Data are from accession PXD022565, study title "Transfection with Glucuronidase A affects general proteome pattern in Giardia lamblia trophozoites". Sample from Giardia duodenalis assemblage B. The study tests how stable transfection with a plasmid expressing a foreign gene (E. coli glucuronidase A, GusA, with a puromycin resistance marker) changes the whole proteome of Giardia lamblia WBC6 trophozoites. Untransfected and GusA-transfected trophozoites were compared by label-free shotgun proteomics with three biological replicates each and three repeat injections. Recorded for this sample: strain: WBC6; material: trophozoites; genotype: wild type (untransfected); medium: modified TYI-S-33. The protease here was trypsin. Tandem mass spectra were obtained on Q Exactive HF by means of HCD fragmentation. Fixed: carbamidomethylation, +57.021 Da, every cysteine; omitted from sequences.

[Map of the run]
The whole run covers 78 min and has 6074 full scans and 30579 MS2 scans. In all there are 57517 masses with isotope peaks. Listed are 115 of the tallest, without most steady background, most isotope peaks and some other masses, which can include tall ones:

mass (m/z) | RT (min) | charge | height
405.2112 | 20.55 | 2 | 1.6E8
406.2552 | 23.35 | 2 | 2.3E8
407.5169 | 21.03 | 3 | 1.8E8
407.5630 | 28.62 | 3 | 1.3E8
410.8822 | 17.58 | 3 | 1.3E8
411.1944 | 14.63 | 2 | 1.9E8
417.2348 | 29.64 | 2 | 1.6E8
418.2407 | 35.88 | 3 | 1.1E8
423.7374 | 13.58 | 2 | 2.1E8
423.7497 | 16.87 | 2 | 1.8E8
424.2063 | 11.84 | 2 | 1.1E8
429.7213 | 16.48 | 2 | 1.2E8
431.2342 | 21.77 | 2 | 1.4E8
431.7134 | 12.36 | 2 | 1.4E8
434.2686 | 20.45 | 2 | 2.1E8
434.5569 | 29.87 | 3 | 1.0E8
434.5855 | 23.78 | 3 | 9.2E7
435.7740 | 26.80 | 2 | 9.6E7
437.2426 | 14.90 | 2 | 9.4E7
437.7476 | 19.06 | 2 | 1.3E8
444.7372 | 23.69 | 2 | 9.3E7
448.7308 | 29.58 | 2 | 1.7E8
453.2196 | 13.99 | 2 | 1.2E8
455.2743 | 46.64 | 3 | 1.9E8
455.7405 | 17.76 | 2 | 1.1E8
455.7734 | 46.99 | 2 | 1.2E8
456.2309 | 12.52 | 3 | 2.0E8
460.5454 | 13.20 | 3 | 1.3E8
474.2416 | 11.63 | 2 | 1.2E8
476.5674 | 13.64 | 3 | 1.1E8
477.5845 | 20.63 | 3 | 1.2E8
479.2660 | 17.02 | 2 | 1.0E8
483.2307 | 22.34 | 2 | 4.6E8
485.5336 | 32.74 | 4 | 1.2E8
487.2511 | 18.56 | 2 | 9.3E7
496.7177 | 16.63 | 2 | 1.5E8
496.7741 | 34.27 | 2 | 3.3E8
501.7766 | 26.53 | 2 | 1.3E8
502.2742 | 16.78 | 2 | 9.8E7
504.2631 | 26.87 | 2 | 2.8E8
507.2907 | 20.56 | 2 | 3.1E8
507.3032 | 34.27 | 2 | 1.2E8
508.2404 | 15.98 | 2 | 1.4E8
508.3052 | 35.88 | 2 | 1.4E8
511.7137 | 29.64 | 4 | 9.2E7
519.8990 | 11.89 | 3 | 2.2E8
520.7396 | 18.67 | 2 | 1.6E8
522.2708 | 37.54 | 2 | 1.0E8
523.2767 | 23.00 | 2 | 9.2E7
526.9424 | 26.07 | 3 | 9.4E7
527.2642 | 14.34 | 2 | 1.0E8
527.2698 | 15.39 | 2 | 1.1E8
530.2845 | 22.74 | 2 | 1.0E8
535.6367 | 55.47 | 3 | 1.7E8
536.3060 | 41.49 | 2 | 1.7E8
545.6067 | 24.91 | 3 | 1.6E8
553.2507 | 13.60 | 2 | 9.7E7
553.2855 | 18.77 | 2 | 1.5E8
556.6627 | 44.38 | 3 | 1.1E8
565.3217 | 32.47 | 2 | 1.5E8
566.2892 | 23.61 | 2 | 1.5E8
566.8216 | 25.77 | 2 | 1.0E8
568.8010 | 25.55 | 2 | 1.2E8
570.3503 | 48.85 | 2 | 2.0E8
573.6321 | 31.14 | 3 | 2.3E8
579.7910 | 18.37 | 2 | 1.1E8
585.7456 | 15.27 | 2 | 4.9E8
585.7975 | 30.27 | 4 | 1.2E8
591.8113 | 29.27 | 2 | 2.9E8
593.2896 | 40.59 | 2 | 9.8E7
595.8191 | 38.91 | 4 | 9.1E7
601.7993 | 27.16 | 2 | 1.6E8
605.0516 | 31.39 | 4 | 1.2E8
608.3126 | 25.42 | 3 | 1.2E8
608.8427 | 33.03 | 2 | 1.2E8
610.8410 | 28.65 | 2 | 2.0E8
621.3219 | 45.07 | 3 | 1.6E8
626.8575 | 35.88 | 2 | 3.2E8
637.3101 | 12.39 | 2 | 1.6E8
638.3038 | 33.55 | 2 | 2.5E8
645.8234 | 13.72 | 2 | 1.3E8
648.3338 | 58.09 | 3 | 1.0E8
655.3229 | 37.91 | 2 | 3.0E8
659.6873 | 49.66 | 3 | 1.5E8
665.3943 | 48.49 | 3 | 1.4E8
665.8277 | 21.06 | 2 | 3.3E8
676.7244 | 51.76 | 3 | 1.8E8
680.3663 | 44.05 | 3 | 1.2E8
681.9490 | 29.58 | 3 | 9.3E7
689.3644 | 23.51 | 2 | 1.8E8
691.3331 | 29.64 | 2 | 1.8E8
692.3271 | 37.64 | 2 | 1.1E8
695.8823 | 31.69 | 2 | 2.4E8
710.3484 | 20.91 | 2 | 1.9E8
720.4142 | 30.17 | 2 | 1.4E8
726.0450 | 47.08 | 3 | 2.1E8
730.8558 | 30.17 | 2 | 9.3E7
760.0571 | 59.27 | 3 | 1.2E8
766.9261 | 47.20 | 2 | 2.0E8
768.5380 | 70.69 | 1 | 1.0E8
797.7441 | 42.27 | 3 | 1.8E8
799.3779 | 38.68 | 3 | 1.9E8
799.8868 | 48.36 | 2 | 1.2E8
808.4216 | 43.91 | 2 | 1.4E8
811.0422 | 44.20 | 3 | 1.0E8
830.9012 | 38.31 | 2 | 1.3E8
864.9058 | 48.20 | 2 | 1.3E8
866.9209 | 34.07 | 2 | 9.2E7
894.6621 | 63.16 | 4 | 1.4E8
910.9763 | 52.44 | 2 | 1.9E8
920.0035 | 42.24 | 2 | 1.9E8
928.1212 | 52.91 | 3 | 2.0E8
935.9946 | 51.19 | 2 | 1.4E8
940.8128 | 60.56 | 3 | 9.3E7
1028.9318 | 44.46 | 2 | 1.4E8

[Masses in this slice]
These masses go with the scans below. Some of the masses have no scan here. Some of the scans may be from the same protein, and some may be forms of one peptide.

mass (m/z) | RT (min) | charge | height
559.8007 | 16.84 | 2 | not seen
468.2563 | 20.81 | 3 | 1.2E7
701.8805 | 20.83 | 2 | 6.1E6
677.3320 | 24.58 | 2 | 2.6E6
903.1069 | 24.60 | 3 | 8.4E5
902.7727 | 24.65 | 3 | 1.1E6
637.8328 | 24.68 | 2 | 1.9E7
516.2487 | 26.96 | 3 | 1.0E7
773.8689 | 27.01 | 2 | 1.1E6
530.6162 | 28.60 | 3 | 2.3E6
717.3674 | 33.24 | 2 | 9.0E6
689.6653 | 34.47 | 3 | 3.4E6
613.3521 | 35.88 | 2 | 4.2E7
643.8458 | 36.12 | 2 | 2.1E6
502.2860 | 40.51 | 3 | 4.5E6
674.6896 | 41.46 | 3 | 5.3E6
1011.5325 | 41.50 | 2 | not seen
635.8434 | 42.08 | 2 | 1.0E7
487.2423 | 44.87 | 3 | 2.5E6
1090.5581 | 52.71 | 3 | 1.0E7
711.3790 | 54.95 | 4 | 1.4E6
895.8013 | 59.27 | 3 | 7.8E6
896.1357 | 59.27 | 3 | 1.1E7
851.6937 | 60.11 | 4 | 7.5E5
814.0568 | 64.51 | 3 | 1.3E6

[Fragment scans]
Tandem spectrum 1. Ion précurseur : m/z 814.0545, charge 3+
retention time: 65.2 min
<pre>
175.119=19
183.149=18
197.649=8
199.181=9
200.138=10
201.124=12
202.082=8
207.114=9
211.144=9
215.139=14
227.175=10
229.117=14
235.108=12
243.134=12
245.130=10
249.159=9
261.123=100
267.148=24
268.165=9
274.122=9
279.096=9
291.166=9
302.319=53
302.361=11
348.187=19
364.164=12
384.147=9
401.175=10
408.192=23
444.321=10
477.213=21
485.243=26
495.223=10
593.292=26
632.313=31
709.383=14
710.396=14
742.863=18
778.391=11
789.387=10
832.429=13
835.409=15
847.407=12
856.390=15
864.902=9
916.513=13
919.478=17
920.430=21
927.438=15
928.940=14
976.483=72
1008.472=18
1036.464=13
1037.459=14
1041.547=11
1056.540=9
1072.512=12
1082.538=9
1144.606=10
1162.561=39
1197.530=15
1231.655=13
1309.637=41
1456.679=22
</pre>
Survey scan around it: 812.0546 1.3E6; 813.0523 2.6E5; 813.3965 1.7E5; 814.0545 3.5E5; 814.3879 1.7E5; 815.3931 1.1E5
Shortlist: no reliable match

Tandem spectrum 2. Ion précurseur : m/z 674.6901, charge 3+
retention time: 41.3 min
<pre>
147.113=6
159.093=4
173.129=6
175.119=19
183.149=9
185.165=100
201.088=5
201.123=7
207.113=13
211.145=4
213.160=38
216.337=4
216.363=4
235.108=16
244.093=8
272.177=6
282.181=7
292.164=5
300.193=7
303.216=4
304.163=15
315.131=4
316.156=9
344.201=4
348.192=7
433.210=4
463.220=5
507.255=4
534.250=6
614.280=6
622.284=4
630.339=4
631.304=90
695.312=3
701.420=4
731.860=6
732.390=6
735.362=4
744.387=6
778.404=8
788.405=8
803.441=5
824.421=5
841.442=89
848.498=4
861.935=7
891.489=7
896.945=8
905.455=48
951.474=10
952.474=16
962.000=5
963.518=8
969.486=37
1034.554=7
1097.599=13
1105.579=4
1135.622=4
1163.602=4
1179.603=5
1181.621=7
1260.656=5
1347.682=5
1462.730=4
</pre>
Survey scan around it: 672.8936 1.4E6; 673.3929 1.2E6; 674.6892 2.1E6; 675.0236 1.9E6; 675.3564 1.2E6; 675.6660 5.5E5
Shortlist:
1. VISFLDSYKQPLPTEER (very high, 99%)
Labelled peaks:
173.13	IS-CO internal
175.12	y1
183.15	PL-CO internal
185.17	a2
201.12	IS internal
207.11	SF-CO internal
211.15	PL internal
213.16	b2
235.11	SF internal
282.18	b3-H2O
292.16	YK internal
300.19	b3
304.16	y2
316.16	y5^2+
348.19	ISF internal
433.21	y3
463.22	SFLD internal
507.26	SYKQ internal
534.25	y4
614.28	y5-NH3
631.30	y5
731.86	y12^2+
744.39	y6
788.41	y13^2+
824.42	y7-NH3
841.44	y7
861.94	y14^2+
896.95	y15-NH3^2+
905.46	y15^2+
951.47	y8-H2O
952.47	y8-NH3
962.00	y16^2+
969.49	y8
1097.60	y9
1163.60	b10-H2O
1181.62	b10
1260.66	y10
1347.68	y11
1462.73	y12

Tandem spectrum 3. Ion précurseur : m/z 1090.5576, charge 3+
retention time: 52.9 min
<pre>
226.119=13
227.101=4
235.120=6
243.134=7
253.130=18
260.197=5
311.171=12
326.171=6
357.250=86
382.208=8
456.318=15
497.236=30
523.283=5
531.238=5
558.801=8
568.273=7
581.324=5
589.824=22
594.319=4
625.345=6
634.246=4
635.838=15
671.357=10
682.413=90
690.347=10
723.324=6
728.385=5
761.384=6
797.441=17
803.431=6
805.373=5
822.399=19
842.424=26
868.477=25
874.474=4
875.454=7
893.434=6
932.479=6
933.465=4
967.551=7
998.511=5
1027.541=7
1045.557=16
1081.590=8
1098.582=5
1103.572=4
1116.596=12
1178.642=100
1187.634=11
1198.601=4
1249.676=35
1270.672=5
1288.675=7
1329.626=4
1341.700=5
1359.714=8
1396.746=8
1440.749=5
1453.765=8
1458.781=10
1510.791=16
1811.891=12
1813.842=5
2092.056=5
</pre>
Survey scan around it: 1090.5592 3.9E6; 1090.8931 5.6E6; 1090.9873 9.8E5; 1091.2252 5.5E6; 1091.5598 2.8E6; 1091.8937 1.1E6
Shortlist:
1. EILKDEFGLAATAVGDEGGFAPNVADPEVPLK (high, 95%)
Labelled peaks:
227.10	PE internal
243.13	b2
260.20	y2
311.17	PNV internal
326.17	PEV internal
357.25	y3
382.21	APNV internal
456.32	y4
497.24	PNVAD internal
523.28	b9^2+
558.80	b10^2+
581.32	b5-H2O
589.82	y11^2+
594.32	b11^2+
625.35	y12^2+
635.84	b12-H2O^2+
671.36	b13-H2O^2+
682.41	y6
728.39	b6
797.44	y7
868.48	y8
875.45	b7
932.48	b8
967.55	y9
1027.54	b9-H2O
1045.56	b9
1081.59	y10
1098.58	b10-H2O
1116.60	b10
1178.64	y11
1187.63	b11
1249.68	y12
1270.67	b12-H2O
1288.68	b12
1341.70	b13-H2O
1359.71	b13
1396.75	y13
1453.77	y14
1458.78	b14
1510.79	y15
1811.89	y18

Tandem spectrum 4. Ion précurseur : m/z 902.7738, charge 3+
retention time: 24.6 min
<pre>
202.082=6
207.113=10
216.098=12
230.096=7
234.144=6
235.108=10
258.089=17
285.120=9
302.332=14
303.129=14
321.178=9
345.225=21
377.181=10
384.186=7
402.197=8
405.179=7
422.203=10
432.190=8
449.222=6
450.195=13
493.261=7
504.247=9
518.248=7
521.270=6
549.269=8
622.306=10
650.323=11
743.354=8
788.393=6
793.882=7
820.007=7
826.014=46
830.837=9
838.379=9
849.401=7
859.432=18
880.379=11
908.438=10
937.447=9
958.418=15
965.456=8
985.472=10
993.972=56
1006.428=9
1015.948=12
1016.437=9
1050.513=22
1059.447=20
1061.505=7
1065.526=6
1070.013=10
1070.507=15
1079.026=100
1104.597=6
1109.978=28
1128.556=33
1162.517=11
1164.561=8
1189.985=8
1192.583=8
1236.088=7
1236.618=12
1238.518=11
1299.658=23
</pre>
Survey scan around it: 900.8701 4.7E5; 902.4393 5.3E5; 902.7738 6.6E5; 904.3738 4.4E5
Shortlist:
1. FSSGAVGLGNTQTGEPHKVTDETASSK selected as M+1 (very high, 99%)
Labelled peaks:
207.11	a2
216.10	NT internal
234.14	y2
235.11	b2
303.13	SSGA internal
321.18	y3
422.20	a5
432.19	b5-H2O
450.20	b5
493.26	y5
521.27	a6
549.27	b6
622.31	y6
650.32	y12^2+
743.35	y14^2+
793.88	y15^2+
838.38	y8
849.40	y16-NH3^2+
908.44	y17^2+
937.45	y9
965.46	y18^2+
985.47	y19-NH3^2+
993.97	y19^2+
1050.51	y20^2+
1065.53	y10
1070.01	y21-H2O^2+
1070.51	y21-NH3^2+
1079.03	y21^2+
1128.56	y22^2+
1192.58	y24^2+
1236.09	y25^2+
1299.66	y12

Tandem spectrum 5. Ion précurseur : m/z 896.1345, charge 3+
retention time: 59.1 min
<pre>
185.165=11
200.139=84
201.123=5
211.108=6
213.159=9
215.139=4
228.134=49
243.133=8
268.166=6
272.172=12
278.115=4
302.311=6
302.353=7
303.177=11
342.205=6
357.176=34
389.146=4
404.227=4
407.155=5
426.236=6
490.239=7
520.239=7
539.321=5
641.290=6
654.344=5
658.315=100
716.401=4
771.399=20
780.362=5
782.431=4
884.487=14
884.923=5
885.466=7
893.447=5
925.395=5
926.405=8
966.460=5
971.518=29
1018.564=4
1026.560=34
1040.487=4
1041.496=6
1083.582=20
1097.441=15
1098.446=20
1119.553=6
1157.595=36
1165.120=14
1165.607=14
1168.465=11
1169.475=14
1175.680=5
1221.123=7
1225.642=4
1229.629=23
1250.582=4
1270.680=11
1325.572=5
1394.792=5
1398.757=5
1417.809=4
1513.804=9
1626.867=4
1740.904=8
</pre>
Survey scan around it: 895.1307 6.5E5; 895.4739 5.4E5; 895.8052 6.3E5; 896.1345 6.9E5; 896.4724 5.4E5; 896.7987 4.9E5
Shortlist:
1. NIEYNPTINIDKIWSLIPEEQR selected as M+1 (very high, 99%)
Source protein: LSU ribosomal protein L15P/L27a (QR46_3762, A0A132NQG2)
Labelled peaks:
200.14	a2
201.12	SL internal
211.11	b2-NH3
215.14	TI internal
228.13	b2
243.13	IE internal
278.12	YN internal
303.18	y2
357.18	b3
389.15	EYN-H2O internal
407.16	EYN internal
426.24	NPTI internal
520.24	b4
539.32	PTINI internal
641.29	y5-NH3
654.34	PTINID internal
658.32	y5
771.40	y6
884.49	y7
971.52	y8
1026.56	y17^2+
1041.50	b9-H2O
1083.58	y18^2+
1157.60	y9
1165.12	y19^2+
1221.12	y20-NH3^2+
1229.63	y20^2+
1270.68	y10
1398.76	y11
1513.80	y12
1626.87	y13
1740.90	y14

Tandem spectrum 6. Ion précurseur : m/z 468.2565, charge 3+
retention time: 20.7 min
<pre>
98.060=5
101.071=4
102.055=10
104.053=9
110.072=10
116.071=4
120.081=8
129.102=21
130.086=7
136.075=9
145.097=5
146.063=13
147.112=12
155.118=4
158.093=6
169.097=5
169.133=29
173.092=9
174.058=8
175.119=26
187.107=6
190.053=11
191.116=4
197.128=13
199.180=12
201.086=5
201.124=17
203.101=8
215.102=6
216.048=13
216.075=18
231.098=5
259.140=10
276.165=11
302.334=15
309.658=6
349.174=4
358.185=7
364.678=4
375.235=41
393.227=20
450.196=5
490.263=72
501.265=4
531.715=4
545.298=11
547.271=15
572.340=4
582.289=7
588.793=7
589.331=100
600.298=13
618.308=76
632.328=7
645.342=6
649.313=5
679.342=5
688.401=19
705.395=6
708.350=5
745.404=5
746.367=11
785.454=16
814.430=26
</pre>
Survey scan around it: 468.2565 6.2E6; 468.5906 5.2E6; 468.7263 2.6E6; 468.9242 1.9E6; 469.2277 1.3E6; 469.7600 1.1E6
Shortlist:
1. KSTTEAPVVDVTR (very high, 99%)
Source protein: LSU ribosomal protein L15P/L27a (QR46_3762, A0A132NQG2)
Labelled peaks:
102.06	immonium E
158.09	y1-NH3
169.10	AP internal
169.13	PV-CO internal
173.09	EA-CO internal
175.12	y1
187.11	VD-CO internal
197.13	PV internal
201.09	EA internal
201.12	VT internal
203.10	TT internal
215.10	VD internal
231.10	TE internal
259.14	y2-NH3
276.17	y2
309.66	b6^2+
358.19	b7^2+
375.24	y3
393.23	y7^2+
490.26	y4
547.27	b5
589.33	y5
600.30	b6-H2O
618.31	b6
688.40	y6
785.45	y7
814.43	b8

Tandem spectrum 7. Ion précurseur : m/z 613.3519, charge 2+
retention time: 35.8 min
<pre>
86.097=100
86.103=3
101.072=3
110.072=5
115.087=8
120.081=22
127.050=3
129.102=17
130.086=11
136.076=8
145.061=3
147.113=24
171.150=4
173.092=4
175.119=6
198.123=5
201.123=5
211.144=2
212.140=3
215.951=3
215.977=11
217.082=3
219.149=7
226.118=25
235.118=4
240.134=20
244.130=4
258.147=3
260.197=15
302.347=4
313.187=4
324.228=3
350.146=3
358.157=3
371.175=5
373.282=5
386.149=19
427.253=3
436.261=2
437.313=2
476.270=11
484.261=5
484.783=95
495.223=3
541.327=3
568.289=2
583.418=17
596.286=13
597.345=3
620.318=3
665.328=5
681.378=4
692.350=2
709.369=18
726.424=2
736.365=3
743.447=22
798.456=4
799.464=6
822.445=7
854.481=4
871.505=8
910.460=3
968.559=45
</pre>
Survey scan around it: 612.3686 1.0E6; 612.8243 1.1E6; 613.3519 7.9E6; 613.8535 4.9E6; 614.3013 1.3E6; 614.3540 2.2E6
Shortlist:
1. GSIPQCPIIIK (low, 50%)
2. GSLPQCPIIIK (low, 50%)
These differ only by I and L, which have the same mass.
Source protein: LSU ribosomal protein L15P/L27a (QR46_3762, A0A132NQG2)
Labelled peaks (top candidate):
86.10	immonium L/I
101.07	immonium Q
127.05	b2-H2O
129.10	y1-H2O
130.09	y1-NH3
145.06	b2
147.11	y1
198.12	PQ-CO internal
201.12	SI internal
211.14	IP internal
226.12	PQ internal
240.13	b3-H2O
258.15	b3
260.20	y2
324.23	PII internal
371.18	CPI internal
373.28	y3
386.15	PQC internal
436.26	y7^2+
437.31	PIII internal
476.27	y8-NH3^2+
484.26	CPII internal
484.78	y8^2+
541.33	y9^2+
583.42	y5
596.29	PQCPI internal
709.37	PQCPII internal
726.42	y6-NH3
743.45	y6
854.48	y7-NH3
871.51	y7
968.56	y8

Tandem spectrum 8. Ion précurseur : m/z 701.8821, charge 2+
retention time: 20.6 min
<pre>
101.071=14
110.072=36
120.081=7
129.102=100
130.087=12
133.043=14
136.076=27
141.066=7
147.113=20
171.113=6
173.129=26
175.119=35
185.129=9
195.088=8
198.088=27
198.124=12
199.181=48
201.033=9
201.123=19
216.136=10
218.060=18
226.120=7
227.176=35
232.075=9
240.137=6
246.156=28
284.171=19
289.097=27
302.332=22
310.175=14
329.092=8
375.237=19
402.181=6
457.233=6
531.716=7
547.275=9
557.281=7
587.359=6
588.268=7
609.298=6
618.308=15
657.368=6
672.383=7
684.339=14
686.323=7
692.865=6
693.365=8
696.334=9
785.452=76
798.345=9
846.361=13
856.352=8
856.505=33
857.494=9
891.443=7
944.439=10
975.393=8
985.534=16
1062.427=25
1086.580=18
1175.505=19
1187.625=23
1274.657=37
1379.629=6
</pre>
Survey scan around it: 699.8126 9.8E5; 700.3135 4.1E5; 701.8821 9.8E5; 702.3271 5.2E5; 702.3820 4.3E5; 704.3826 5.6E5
Same neutral mass as scan 6, at another charge and at about the same time. The peaks in common include that scan's b5, b6, y1, y3 and y7.
Shortlist:
1. KSTTEAPVVDVTR (very high, 99%)
Source protein: LSU ribosomal protein L15P/L27a (QR46_3762, A0A132NQG2)
Labelled peaks:
175.12	y1
198.12	b2-H2O
216.14	b2
375.24	y3
547.28	b5
618.31	b6
692.87	precursor-H2O^2+
693.37	precursor-NH3^2+
785.45	y7
856.51	y8
985.53	y9
1086.58	y10
1187.63	y11
1274.66	y12

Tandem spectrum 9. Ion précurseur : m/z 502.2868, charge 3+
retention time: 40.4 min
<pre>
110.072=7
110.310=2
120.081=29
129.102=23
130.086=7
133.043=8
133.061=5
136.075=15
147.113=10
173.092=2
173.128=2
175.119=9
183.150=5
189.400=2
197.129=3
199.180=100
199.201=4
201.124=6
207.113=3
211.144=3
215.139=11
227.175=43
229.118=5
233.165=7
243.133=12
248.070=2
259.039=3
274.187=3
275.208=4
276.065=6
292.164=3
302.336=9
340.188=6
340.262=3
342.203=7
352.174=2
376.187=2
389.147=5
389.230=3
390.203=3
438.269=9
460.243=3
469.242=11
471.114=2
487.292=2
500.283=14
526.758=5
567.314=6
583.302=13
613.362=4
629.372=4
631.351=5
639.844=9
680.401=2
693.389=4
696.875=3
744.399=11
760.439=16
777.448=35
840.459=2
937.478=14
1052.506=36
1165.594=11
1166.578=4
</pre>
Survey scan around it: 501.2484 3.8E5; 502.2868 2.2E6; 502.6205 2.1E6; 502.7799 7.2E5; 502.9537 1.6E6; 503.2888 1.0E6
Shortlist:
1. ILLLDCPLEYKK (moderate, 70%)
2. IILLDCPLEYKK (very low, 30%)
These differ only by I and L, which have the same mass.
Labelled peaks (top candidate):
129.10	y1-H2O
130.09	y1-NH3
133.04	immonium C(cam)
136.08	immonium Y
147.11	y1
183.15	PL-CO internal
199.18	a2
201.12	LD-CO internal
211.14	PL internal
215.14	LE-CO internal
227.18	b2
229.12	LD internal
243.13	LE internal
248.07	DC-CO internal
275.21	y2
276.07	DC internal
292.16	YK internal
340.19	PLE internal
340.26	b3
342.20	LLD internal
389.15	LDC internal
389.23	y6^2+
438.27	y3
460.24	y7-H2O^2+
469.24	y7^2+
526.76	y8^2+
567.31	y4
583.30	y9^2+
639.84	y10^2+
680.40	y5
777.45	y6
937.48	y7
1052.51	y8
1165.59	y9

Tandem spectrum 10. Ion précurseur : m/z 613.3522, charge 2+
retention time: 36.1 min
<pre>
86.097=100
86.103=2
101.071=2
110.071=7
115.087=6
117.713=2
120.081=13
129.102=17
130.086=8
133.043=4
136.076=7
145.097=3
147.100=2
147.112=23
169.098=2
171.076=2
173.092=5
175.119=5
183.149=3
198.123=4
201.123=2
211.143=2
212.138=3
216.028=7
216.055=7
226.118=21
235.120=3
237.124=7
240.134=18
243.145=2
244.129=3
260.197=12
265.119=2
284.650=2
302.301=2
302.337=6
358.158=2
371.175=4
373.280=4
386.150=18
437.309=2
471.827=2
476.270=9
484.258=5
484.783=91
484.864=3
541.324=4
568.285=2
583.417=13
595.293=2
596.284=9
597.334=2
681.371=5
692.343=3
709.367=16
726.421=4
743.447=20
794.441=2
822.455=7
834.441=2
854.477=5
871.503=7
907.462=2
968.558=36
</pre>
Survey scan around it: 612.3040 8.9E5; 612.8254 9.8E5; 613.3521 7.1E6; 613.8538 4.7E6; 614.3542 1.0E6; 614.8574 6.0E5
Shortlist:
1. GSIPQCPIIIK (low, 50%)
2. GSLPQCPIIIK (low, 50%)
These differ only by I and L, which have the same mass.
Source protein: LSU ribosomal protein L15P/L27a (QR46_3762, A0A132NQG2)
Labelled peaks (top candidate):
86.10	immonium L/I
101.07	immonium Q
129.10	y1-H2O
130.09	y1-NH3
133.04	immonium C(cam)
147.11	y1
183.15	IP-CO internal
198.12	PQ-CO internal
201.12	SI internal
211.14	IP internal
226.12	PQ internal
240.13	b3-H2O
260.20	y2
371.18	CPI internal
373.28	y3
386.15	PQC internal
437.31	PIII internal
476.27	y8-NH3^2+
484.26	CPII internal
484.78	y8^2+
541.32	y9^2+
583.42	y5
596.28	PQCPI internal
709.37	PQCPII internal
726.42	y6-NH3
743.45	y6
854.48	y7-NH3
871.50	y7
968.56	y8

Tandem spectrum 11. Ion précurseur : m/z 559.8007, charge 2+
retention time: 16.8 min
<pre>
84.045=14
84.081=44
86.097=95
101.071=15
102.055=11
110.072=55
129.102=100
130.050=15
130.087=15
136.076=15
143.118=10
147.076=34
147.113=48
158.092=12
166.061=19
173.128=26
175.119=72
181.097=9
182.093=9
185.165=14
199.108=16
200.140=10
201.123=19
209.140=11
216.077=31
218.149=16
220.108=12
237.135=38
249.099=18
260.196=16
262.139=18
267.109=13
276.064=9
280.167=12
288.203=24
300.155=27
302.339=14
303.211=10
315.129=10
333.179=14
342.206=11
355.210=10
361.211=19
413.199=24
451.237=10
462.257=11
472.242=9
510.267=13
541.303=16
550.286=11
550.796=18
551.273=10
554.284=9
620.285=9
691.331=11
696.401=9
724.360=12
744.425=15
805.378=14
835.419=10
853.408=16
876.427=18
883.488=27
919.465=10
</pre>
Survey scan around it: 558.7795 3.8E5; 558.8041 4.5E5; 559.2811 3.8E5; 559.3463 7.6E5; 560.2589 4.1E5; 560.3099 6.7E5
Shortlist:
1. VADHLLDAHK (very high, 99%)
Labelled peaks:
84.08	immonium K-NH3
86.10	immonium L/I
110.07	immonium H
129.10	y1-H2O
130.09	y1-NH3
143.12	a2
147.11	y1
300.16	LDA internal
355.21	y3
510.27	y9^2+
550.80	precursor-H2O^2+
696.40	y6
835.42	b8

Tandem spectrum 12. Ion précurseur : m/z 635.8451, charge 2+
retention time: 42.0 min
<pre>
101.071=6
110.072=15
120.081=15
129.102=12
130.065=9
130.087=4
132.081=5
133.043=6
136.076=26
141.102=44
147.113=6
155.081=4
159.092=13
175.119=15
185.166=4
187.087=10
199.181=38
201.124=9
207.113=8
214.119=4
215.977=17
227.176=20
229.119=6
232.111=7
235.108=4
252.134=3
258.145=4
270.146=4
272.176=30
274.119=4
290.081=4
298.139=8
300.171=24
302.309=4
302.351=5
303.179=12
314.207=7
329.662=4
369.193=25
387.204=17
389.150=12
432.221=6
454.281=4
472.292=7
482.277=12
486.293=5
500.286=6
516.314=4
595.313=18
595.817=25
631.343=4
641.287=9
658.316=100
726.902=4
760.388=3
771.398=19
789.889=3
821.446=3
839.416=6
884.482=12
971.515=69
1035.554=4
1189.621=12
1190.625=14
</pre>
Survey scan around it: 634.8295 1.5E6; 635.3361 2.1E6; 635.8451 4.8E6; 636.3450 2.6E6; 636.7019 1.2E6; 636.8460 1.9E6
Shortlist:
1. IWSLIPEEQR (very high, 99%)
Source protein: LSU ribosomal protein L15P/L27a (QR46_3762, A0A132NQG2)
Labelled peaks:
101.07	immonium Q
159.09	immonium W
175.12	y1
199.18	LI-CO internal
201.12	SL internal
227.18	LI internal
272.18	a2
274.12	WS internal
300.17	b2
303.18	y2
314.21	SLI internal
329.66	y5^2+
369.19	b3-H2O
387.20	b3
432.22	y3
472.29	a4
482.28	b4-H2O
500.29	b4
641.29	y5-NH3
658.32	y5
771.40	y6
884.48	y7
971.52	y8

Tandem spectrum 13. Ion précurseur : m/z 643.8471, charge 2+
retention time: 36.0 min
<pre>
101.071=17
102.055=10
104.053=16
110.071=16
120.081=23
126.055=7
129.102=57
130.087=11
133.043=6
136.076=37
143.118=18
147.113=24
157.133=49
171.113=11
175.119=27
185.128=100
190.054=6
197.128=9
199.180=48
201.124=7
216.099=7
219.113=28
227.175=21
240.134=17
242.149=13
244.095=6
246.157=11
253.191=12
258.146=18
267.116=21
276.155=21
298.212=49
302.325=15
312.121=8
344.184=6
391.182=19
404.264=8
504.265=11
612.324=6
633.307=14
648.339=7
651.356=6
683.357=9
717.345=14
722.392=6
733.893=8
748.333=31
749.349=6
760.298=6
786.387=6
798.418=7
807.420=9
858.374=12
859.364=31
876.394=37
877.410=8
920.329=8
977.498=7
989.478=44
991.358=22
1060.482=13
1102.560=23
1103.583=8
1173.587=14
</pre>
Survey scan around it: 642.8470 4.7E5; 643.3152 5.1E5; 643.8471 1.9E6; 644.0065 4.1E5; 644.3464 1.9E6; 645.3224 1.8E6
Shortlist:
1. IALLQDEIDEK (very high, 99%)
Labelled peaks:
101.07	immonium Q
102.06	immonium E
129.10	y1-H2O
130.09	y1-NH3
147.11	y1
157.13	a2
185.13	b2
199.18	LL-CO internal
227.18	LL internal
242.15	LQ internal
258.15	y2-H2O
276.16	y2
298.21	b3
391.18	y3
504.27	y4
633.31	y5
748.33	y6
858.37	y7-H2O
859.36	y7-NH3
876.39	y7
989.48	y8
1102.56	y9
1173.59	y10

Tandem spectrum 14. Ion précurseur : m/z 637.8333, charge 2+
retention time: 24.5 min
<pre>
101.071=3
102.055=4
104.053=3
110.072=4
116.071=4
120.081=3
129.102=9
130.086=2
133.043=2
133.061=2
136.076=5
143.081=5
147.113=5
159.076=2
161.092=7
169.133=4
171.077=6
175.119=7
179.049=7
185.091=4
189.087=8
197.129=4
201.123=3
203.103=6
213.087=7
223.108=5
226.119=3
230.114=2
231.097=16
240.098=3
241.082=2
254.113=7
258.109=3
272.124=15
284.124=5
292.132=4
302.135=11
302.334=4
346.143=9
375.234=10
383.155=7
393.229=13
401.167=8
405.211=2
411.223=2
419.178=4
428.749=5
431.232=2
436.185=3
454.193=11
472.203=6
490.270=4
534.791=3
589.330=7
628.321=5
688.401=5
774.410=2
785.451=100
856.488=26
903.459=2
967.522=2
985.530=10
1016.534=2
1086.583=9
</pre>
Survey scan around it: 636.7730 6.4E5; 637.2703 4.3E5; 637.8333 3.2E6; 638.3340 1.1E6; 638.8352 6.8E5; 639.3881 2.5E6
Compared with scan 6, this peptide measures about 128.10 Da lighter. Shared peaks include that scan's y1, y3, y5, y6, y7 and y7^2+. Moved by the same mass: that scan's b5 to 419.18 (b4 here).
Shortlist:
1. STTEAPVVDVTR (very high, 99%)
Source protein: LSU ribosomal protein L15P/L27a (QR46_3762, A0A132NQG2)
Labelled peaks:
102.06	immonium E
161.09	a2
169.13	PV-CO internal
171.08	b2-H2O
175.12	y1
185.09	TT-H2O internal
189.09	b2
197.13	PV internal
201.12	VT internal
203.10	TT internal
213.09	TE-H2O internal
231.10	TE internal
272.12	b3-H2O
284.12	TEA-H2O internal
302.14	TEA internal
375.23	y3
393.23	y7^2+
401.17	b4-H2O
411.22	PVVD internal
419.18	b4
428.75	y8^2+
472.20	b5-H2O
534.79	y10-H2O^2+
589.33	y5
688.40	y6
785.45	y7
856.49	y8
967.52	y9-H2O
985.53	y9
1086.58	y10

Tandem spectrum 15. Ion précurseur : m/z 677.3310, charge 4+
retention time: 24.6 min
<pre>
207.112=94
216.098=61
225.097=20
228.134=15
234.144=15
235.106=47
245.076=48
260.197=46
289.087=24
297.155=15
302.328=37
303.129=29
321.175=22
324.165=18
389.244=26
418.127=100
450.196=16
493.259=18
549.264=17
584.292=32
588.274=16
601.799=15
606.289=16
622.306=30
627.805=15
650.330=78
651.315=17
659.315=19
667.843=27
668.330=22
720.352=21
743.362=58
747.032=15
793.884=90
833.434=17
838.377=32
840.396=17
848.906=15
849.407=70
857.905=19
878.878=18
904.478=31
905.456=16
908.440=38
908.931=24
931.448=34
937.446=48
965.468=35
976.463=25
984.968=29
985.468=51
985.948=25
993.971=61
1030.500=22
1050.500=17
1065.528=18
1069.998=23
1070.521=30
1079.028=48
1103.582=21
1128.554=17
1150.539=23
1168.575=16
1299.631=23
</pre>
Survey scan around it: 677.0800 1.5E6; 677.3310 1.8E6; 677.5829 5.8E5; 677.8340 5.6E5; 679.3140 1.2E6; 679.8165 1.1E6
Shortlist:
1. FSSGAVGLGNTQTGEPHKVTDETASSK selected as M+1 (very high, 99%)
Labelled peaks:
207.11	a2
216.10	NT internal
228.13	GAV internal
234.14	y2
235.11	b2
245.08	DE internal
303.13	SSGA internal
321.18	y3
450.20	b5
493.26	y5
549.26	b6
588.27	b7-H2O
601.80	y11^2+
606.29	b7
622.31	y6
650.33	y12^2+
743.36	y14^2+
793.88	y15^2+
838.38	y8
848.91	y16-H2O^2+
849.41	y16-NH3^2+
857.91	y16^2+
908.44	y17^2+
937.45	y9
965.47	y18^2+
976.46	b20-NH3^2+
984.97	y19-H2O^2+
985.47	y19-NH3^2+
993.97	y19^2+
1050.50	y20^2+
1065.53	y10
1070.00	y21-H2O^2+
1070.52	y21-NH3^2+
1079.03	y21^2+
1128.55	y22^2+
1299.63	y12

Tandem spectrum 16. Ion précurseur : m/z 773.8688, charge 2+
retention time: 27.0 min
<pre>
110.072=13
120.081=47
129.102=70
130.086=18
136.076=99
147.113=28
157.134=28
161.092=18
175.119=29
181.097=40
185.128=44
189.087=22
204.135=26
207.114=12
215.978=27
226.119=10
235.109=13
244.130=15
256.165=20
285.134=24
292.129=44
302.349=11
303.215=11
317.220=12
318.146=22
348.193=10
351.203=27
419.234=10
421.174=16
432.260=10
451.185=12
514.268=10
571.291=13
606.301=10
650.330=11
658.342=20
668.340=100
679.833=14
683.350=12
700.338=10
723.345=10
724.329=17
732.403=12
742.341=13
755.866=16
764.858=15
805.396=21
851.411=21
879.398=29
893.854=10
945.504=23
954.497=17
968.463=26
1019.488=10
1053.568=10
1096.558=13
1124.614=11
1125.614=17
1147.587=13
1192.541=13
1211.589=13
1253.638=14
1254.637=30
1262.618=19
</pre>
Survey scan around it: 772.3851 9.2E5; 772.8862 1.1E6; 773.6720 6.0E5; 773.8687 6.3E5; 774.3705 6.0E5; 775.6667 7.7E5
Shortlist:
1. TSFDKYHPGYFGK (very high, 99%)
Source protein: LSU ribosomal protein L15P/L27a (QR46_3762, A0A132NQG2)
Labelled peaks:
110.07	immonium H
120.08	immonium F
129.10	y1-H2O
130.09	y1-NH3
136.08	immonium Y
147.11	y1
161.09	a2
189.09	b2
204.14	y2
207.11	SF-CO internal
235.11	SF internal
244.13	DK internal
318.15	b3-H2O
351.20	y3
451.19	b4
514.27	y4
571.29	y5
606.30	y10^2+
668.34	y6
679.83	y11^2+
723.35	y12^2+
724.33	b6-H2O
742.34	b6
764.86	precursor-H2O^2+
805.40	y7
851.41	a7
879.40	b7
968.46	y8
1096.56	y9
1211.59	y10

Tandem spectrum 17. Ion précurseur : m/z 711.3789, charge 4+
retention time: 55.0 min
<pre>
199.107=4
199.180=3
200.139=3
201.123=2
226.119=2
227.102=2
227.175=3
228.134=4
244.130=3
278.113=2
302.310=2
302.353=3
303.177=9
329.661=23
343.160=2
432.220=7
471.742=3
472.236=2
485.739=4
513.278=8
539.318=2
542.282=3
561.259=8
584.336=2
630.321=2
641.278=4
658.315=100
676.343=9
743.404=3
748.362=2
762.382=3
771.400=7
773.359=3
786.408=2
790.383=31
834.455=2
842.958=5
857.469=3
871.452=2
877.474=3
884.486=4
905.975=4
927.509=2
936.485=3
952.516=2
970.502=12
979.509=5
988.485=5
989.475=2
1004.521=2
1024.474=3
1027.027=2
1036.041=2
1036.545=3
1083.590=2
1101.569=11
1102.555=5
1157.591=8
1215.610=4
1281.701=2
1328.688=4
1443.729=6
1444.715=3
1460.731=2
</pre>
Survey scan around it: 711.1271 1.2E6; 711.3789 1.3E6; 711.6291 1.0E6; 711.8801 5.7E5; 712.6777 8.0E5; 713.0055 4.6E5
Shortlist:
1. RNIEYNPTINIDKIWSLIPEEQR selected as M+1 (very high, 99%)
Source protein: LSU ribosomal protein L15P/L27a (QR46_3762, A0A132NQG2)
Labelled peaks:
199.11	PT internal
199.18	LI-CO internal
200.14	NI-CO internal
201.12	SL internal
227.10	PE internal
227.18	LI internal
228.13	NI internal
244.13	DK internal
278.11	YN internal
303.18	y2
329.66	y5^2+
343.16	NID internal
432.22	y3
485.74	b8-H2O^2+
513.28	b4
539.32	PTINI internal
542.28	b9-H2O^2+
561.26	y4
658.32	y5
676.34	b5
771.40	y6
773.36	b6-NH3
786.41	b13^2+
790.38	b6
842.96	b14^2+
884.49	y7
927.51	y15^2+
970.50	b16-H2O^2+
979.51	b16^2+
988.49	b8
1083.59	y18^2+
1101.57	b9
1157.59	y9
1215.61	b10
1328.69	b11
1443.73	b12

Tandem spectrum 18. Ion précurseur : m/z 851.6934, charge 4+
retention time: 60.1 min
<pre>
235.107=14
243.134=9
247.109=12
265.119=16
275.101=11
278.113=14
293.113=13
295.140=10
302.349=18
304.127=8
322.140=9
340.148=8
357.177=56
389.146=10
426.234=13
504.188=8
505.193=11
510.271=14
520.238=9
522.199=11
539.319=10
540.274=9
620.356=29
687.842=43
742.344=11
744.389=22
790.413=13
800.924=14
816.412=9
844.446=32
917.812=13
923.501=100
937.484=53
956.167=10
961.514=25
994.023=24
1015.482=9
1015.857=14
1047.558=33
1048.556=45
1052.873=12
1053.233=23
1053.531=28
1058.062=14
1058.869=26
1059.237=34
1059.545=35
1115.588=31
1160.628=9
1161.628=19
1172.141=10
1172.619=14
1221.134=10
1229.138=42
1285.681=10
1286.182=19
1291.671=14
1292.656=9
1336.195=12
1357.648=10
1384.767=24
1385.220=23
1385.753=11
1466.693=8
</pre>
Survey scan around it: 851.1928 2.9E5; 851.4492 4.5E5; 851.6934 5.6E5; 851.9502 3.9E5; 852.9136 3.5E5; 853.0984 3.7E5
Shortlist:
1. NIEYNPTINIDKIWSLIPEEQRDGFLQR selected as M+2 (high, 90%)
2. NIEYN[Deamidated]PTINIDKIWSLIPEEQRDGFLQR selected as M+1 (very low, 5%)
Deamidation and a 13C precursor both add about 1 Da.
Source protein: LSU ribosomal protein L15P/L27a (QR46_3762, A0A132NQG2)
Labelled peaks (top candidate):
243.13	IE internal
265.12	EY-CO internal
275.10	EY-H2O internal
278.11	YN internal
293.11	EY internal
340.15	b3-NH3
357.18	b3
426.23	NPTI internal
510.27	y8^2+
520.24	b4
539.32	PTINI internal
620.36	y5
687.84	y11^2+
744.39	y12^2+
800.92	y13^2+
844.45	y14^2+
923.50	y23^3+
937.48	y15^2+
961.51	y24^3+
994.02	y16^2+
1015.86	y25^3+
1058.06	y17^2+
1058.87	y26^3+
1115.59	y18^2+
1172.14	y19^2+
1229.14	y20^2+
1285.68	y21^2+
1286.18	y21^2+ 13C
1336.20	y22^2+
1357.65	y11-NH3
1384.77	y23^2+

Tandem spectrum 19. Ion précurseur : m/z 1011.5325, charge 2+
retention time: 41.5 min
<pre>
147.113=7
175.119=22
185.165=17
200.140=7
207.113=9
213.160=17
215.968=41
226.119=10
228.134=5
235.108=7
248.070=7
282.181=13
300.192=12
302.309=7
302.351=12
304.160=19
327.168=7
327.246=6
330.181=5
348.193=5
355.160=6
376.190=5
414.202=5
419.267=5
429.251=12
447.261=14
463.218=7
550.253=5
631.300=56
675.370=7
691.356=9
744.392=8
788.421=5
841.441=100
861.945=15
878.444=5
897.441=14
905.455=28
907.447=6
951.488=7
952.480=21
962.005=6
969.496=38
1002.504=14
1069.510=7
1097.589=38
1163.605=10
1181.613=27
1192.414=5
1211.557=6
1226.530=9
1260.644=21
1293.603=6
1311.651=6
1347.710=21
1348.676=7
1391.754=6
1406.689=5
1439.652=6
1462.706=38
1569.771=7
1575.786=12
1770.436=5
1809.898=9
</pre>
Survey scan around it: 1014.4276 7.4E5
The same neutral mass as scan 2, in a different charge state and at about the same time. Recurring here: that scan's y8, y9, y10, y11, y12, y14^2+, y15^2+ and y16^2+.
Shortlist:
1. VISFLDSYKQPLPTEER (very high, 99%)
Labelled peaks:
175.12	y1
185.17	a2
207.11	SF-CO internal
213.16	b2
226.12	QP internal
235.11	SF internal
282.18	b3-H2O
300.19	b3
304.16	y2
330.18	ISF-H2O internal
348.19	ISF internal
419.27	a4
429.25	b4-H2O
447.26	b4
463.22	SFLD internal
631.30	y5
675.37	b6
744.39	y6
841.44	y7
861.95	y14^2+
905.46	y15^2+
907.45	b8-H2O
951.49	y8-H2O
952.48	y8-NH3
962.01	y16^2+
969.50	y8
1097.59	y9
1163.61	b10-H2O
1181.61	b10
1260.64	y10
1347.71	y11
1391.75	b12
1462.71	y12
1575.79	y13
1809.90	y15

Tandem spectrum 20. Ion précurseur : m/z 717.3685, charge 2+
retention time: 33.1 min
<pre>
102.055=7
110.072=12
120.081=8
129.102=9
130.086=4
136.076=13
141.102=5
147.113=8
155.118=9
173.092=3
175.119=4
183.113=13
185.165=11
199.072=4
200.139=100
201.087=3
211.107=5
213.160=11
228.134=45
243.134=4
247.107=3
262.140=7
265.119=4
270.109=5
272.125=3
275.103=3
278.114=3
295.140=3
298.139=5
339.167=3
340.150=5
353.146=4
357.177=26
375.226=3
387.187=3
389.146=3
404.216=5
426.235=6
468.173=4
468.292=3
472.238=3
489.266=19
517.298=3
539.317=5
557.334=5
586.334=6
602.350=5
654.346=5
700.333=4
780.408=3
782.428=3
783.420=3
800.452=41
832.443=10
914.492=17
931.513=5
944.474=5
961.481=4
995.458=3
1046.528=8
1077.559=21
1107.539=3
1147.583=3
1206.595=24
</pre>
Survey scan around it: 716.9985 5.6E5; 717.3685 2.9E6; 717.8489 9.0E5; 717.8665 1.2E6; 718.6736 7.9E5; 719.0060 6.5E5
Shortlist:
1. NIEYNPTINIDK (very high, 99%)
Source protein: LSU ribosomal protein L15P/L27a (QR46_3762, A0A132NQG2)
Labelled peaks:
102.06	immonium E
129.10	y1-H2O
130.09	y1-NH3
136.08	immonium Y
147.11	y1
200.14	a2
211.11	b2-NH3
228.13	b2
243.13	IE internal
262.14	y2
278.11	YN internal
339.17	b3-H2O
340.15	b3-NH3
357.18	b3
375.23	y3
426.24	NPTI internal
472.24	y4-NH3
489.27	y4
539.32	PTINI internal
602.35	y5
654.35	PTINID internal
783.42	y7-NH3
800.45	y7
914.49	y8
1077.56	y9
1206.60	y10
Likely interfering peptide: ESATDVDSLIQEK (2+), giving y3 404.22, y4 517.30, y7 832.44, y8 931.51, y10 1147.58

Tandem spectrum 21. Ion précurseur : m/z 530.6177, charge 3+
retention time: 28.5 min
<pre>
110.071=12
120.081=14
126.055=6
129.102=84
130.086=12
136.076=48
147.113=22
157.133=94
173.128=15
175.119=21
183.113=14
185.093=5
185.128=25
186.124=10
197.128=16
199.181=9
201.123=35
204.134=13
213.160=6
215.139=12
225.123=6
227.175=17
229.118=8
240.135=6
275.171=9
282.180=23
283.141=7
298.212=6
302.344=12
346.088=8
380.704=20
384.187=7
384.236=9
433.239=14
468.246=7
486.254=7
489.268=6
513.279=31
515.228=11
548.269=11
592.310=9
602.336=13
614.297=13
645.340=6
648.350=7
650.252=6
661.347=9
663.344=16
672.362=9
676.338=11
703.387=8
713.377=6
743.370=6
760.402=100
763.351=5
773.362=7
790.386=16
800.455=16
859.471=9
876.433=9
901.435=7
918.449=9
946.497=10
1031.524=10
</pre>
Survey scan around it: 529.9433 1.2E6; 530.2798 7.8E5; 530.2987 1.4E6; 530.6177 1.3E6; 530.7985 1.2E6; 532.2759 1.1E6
Relative to scan 20, the neutral mass is about 156.11 Da heavier. The peaks in common include that scan's y1, y4 and y7. Shifted by that mass: scan 20's b2 to 384.24 (b3 here), b3 to 513.28 (b4 here).
Shortlist:
1. RNIEYNPTINIDK (high, 90%)
Source protein: LSU ribosomal protein L15P/L27a (QR46_3762, A0A132NQG2)
Labelled peaks:
129.10	y1-H2O
130.09	y1-NH3
136.08	immonium Y
147.11	y1
384.24	b3
489.27	y4
513.28	b4
648.35	a5
676.34	b5
773.36	b6-NH3
790.39	b6
800.46	y7
Likely interfering peptide: AIDEKLQELDGTAGK (3+), giving b2 185.13, y2 204.13, y3 275.17, y5 433.24, y6 548.27, y9 918.45

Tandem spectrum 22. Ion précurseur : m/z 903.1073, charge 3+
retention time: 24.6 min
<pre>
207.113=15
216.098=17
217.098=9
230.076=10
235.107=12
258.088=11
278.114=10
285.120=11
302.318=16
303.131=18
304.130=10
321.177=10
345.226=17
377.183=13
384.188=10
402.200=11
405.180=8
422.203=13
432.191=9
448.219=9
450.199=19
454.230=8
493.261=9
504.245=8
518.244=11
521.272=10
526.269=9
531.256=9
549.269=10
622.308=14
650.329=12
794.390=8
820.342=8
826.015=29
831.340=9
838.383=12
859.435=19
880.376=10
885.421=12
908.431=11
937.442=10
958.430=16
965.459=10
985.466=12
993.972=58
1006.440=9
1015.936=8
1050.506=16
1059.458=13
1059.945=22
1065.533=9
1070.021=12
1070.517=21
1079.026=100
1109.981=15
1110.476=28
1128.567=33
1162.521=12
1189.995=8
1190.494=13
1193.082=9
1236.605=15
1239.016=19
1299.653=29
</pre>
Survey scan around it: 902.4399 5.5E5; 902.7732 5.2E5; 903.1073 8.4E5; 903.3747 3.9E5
Shortlist:
1. FSSGAVGLGNTQTGEPHKVTDETASSK selected as M+2 (very high, 99%)
Labelled peaks:
207.11	a2
216.10	NT internal
217.10	b2-H2O
235.11	b2
303.13	SSGA internal
304.13	b3-H2O
321.18	y3
422.20	a5
432.19	b5-H2O
450.20	b5
493.26	y5
521.27	a6
531.26	b6-H2O
549.27	b6
622.31	y6
650.33	y12^2+
838.38	y8
908.43	y17^2+
937.44	y9
965.46	y18^2+
985.47	y19-NH3^2+
993.97	y19^2+
1050.51	y20^2+
1065.53	y10
1070.02	y21-H2O^2+
1070.52	y21-NH3^2+
1079.03	y21^2+
1128.57	y22^2+
1193.08	b24^2+
1236.61	b25^2+
1299.65	y12

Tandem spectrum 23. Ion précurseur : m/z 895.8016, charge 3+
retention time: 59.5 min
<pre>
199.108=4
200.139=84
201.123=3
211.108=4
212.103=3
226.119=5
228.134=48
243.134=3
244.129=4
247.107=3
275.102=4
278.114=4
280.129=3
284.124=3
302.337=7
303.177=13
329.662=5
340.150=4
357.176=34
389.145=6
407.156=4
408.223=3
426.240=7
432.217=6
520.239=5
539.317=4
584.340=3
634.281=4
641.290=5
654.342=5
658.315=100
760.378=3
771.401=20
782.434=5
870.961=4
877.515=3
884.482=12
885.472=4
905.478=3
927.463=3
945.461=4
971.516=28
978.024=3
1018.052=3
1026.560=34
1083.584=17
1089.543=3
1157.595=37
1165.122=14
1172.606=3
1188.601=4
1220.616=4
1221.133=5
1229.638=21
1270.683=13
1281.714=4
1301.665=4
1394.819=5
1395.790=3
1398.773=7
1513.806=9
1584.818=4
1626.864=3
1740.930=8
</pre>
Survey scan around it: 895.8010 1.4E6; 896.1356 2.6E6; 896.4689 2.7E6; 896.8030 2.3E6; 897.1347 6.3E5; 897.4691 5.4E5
Compared with scan 20, the neutral mass is about 1251.66 Da heavier. Shared peaks include scan 20's b2 and b3. Moved by the same mass: scan 20's y1 to 1398.77 (y11 here), y2 to 1513.81 (y12 here), y3 to 1626.86 (y13 here), y4 to 1740.93 (y14 here).
Shortlist:
1. NIEYNPTINIDKIWSLIPEEQR (very high, 99%)
Source protein: LSU ribosomal protein L15P/L27a (QR46_3762, A0A132NQG2)
Labelled peaks:
199.11	PT internal
200.14	a2
201.12	SL internal
211.11	b2-NH3
212.10	NP internal
228.13	b2
243.13	IE internal
244.13	DK internal
278.11	YN internal
303.18	y2
329.66	y5^2+
340.15	b3-NH3
357.18	b3
389.15	EYN-H2O internal
407.16	EYN internal
432.22	y3
520.24	b4
539.32	PTINI internal
634.28	b5
641.29	y5-NH3
654.34	PTINID internal
658.32	y5
771.40	y6
870.96	y14^2+
884.48	y7
927.46	b8-H2O
945.46	b8
971.52	y8
978.02	y16^2+
1018.05	y17-NH3^2+
1026.56	y17^2+
1083.58	y18^2+
1157.60	y9
1165.12	y19^2+
1172.61	b10
1220.62	y20-H2O^2+
1221.13	y20-NH3^2+
1229.64	y20^2+
1270.68	y10
1398.77	y11
1513.81	y12
1626.86	y13
1740.93	y14

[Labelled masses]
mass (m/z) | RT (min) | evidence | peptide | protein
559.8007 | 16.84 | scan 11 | VADHLLDAHK | -
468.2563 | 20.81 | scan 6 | KSTTEAPVVDVTR | LSU ribosomal protein L15P/L27a (A0A132NQG2)
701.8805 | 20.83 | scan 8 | KSTTEAPVVDVTR | LSU ribosomal protein L15P/L27a (A0A132NQG2)
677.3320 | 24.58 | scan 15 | FSSGAVGLGNTQTGEPHKVTDETASSK selected as M+1 | -
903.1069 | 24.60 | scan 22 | FSSGAVGLGNTQTGEPHKVTDETASSK selected as M+2 | -
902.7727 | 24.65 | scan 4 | FSSGAVGLGNTQTGEPHKVTDETASSK selected as M+1 | -
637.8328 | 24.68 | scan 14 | STTEAPVVDVTR | LSU ribosomal protein L15P/L27a (A0A132NQG2)
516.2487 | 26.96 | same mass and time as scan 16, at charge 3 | TSFDKYHPGYFGK | LSU ribosomal protein L15P/L27a (A0A132NQG2)
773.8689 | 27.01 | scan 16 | TSFDKYHPGYFGK | LSU ribosomal protein L15P/L27a (A0A132NQG2)
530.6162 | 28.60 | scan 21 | RNIEYNPTINIDK | LSU ribosomal protein L15P/L27a (A0A132NQG2)
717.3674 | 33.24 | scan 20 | NIEYNPTINIDK | LSU ribosomal protein L15P/L27a (A0A132NQG2)
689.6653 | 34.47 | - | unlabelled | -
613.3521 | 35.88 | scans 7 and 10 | GSIPQCPIIIK (I or L uncertain) | LSU ribosomal protein L15P/L27a (A0A132NQG2)
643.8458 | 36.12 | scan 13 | IALLQDEIDEK | -
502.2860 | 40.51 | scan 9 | ILLLDCPLEYKK (I or L uncertain) | -
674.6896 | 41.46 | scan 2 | VISFLDSYKQPLPTEER | -
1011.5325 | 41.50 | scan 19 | VISFLDSYKQPLPTEER | -
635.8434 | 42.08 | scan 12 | IWSLIPEEQR | LSU ribosomal protein L15P/L27a (A0A132NQG2)
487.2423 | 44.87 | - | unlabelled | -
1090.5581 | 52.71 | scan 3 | EILKDEFGLAATAVGDEGGFAPNVADPEVPLK | -
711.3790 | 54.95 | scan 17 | RNIEYNPTINIDKIWSLIPEEQR selected as M+1 | LSU ribosomal protein L15P/L27a (A0A132NQG2)
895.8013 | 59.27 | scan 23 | NIEYNPTINIDKIWSLIPEEQR | LSU ribosomal protein L15P/L27a (A0A132NQG2)
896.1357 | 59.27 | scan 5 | NIEYNPTINIDKIWSLIPEEQR selected as M+1 | LSU ribosomal protein L15P/L27a (A0A132NQG2)
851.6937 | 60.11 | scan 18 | NIEYNPTINIDKIWSLIPEEQRDGFLQR selected as M+2 | LSU ribosomal protein L15P/L27a (A0A132NQG2)
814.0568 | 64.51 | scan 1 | unlabelled | -

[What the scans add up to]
- Scans 5, 6, 7, 8, 10, 12, 14, 16, 17, 18, 20, 21 and 23: 10 peptides of LSU ribosomal protein L15P/L27a (QR46_3762, A0A132NQG2). These scans cover residues 43-55, 65-106 and 116-126 of its 156 residues.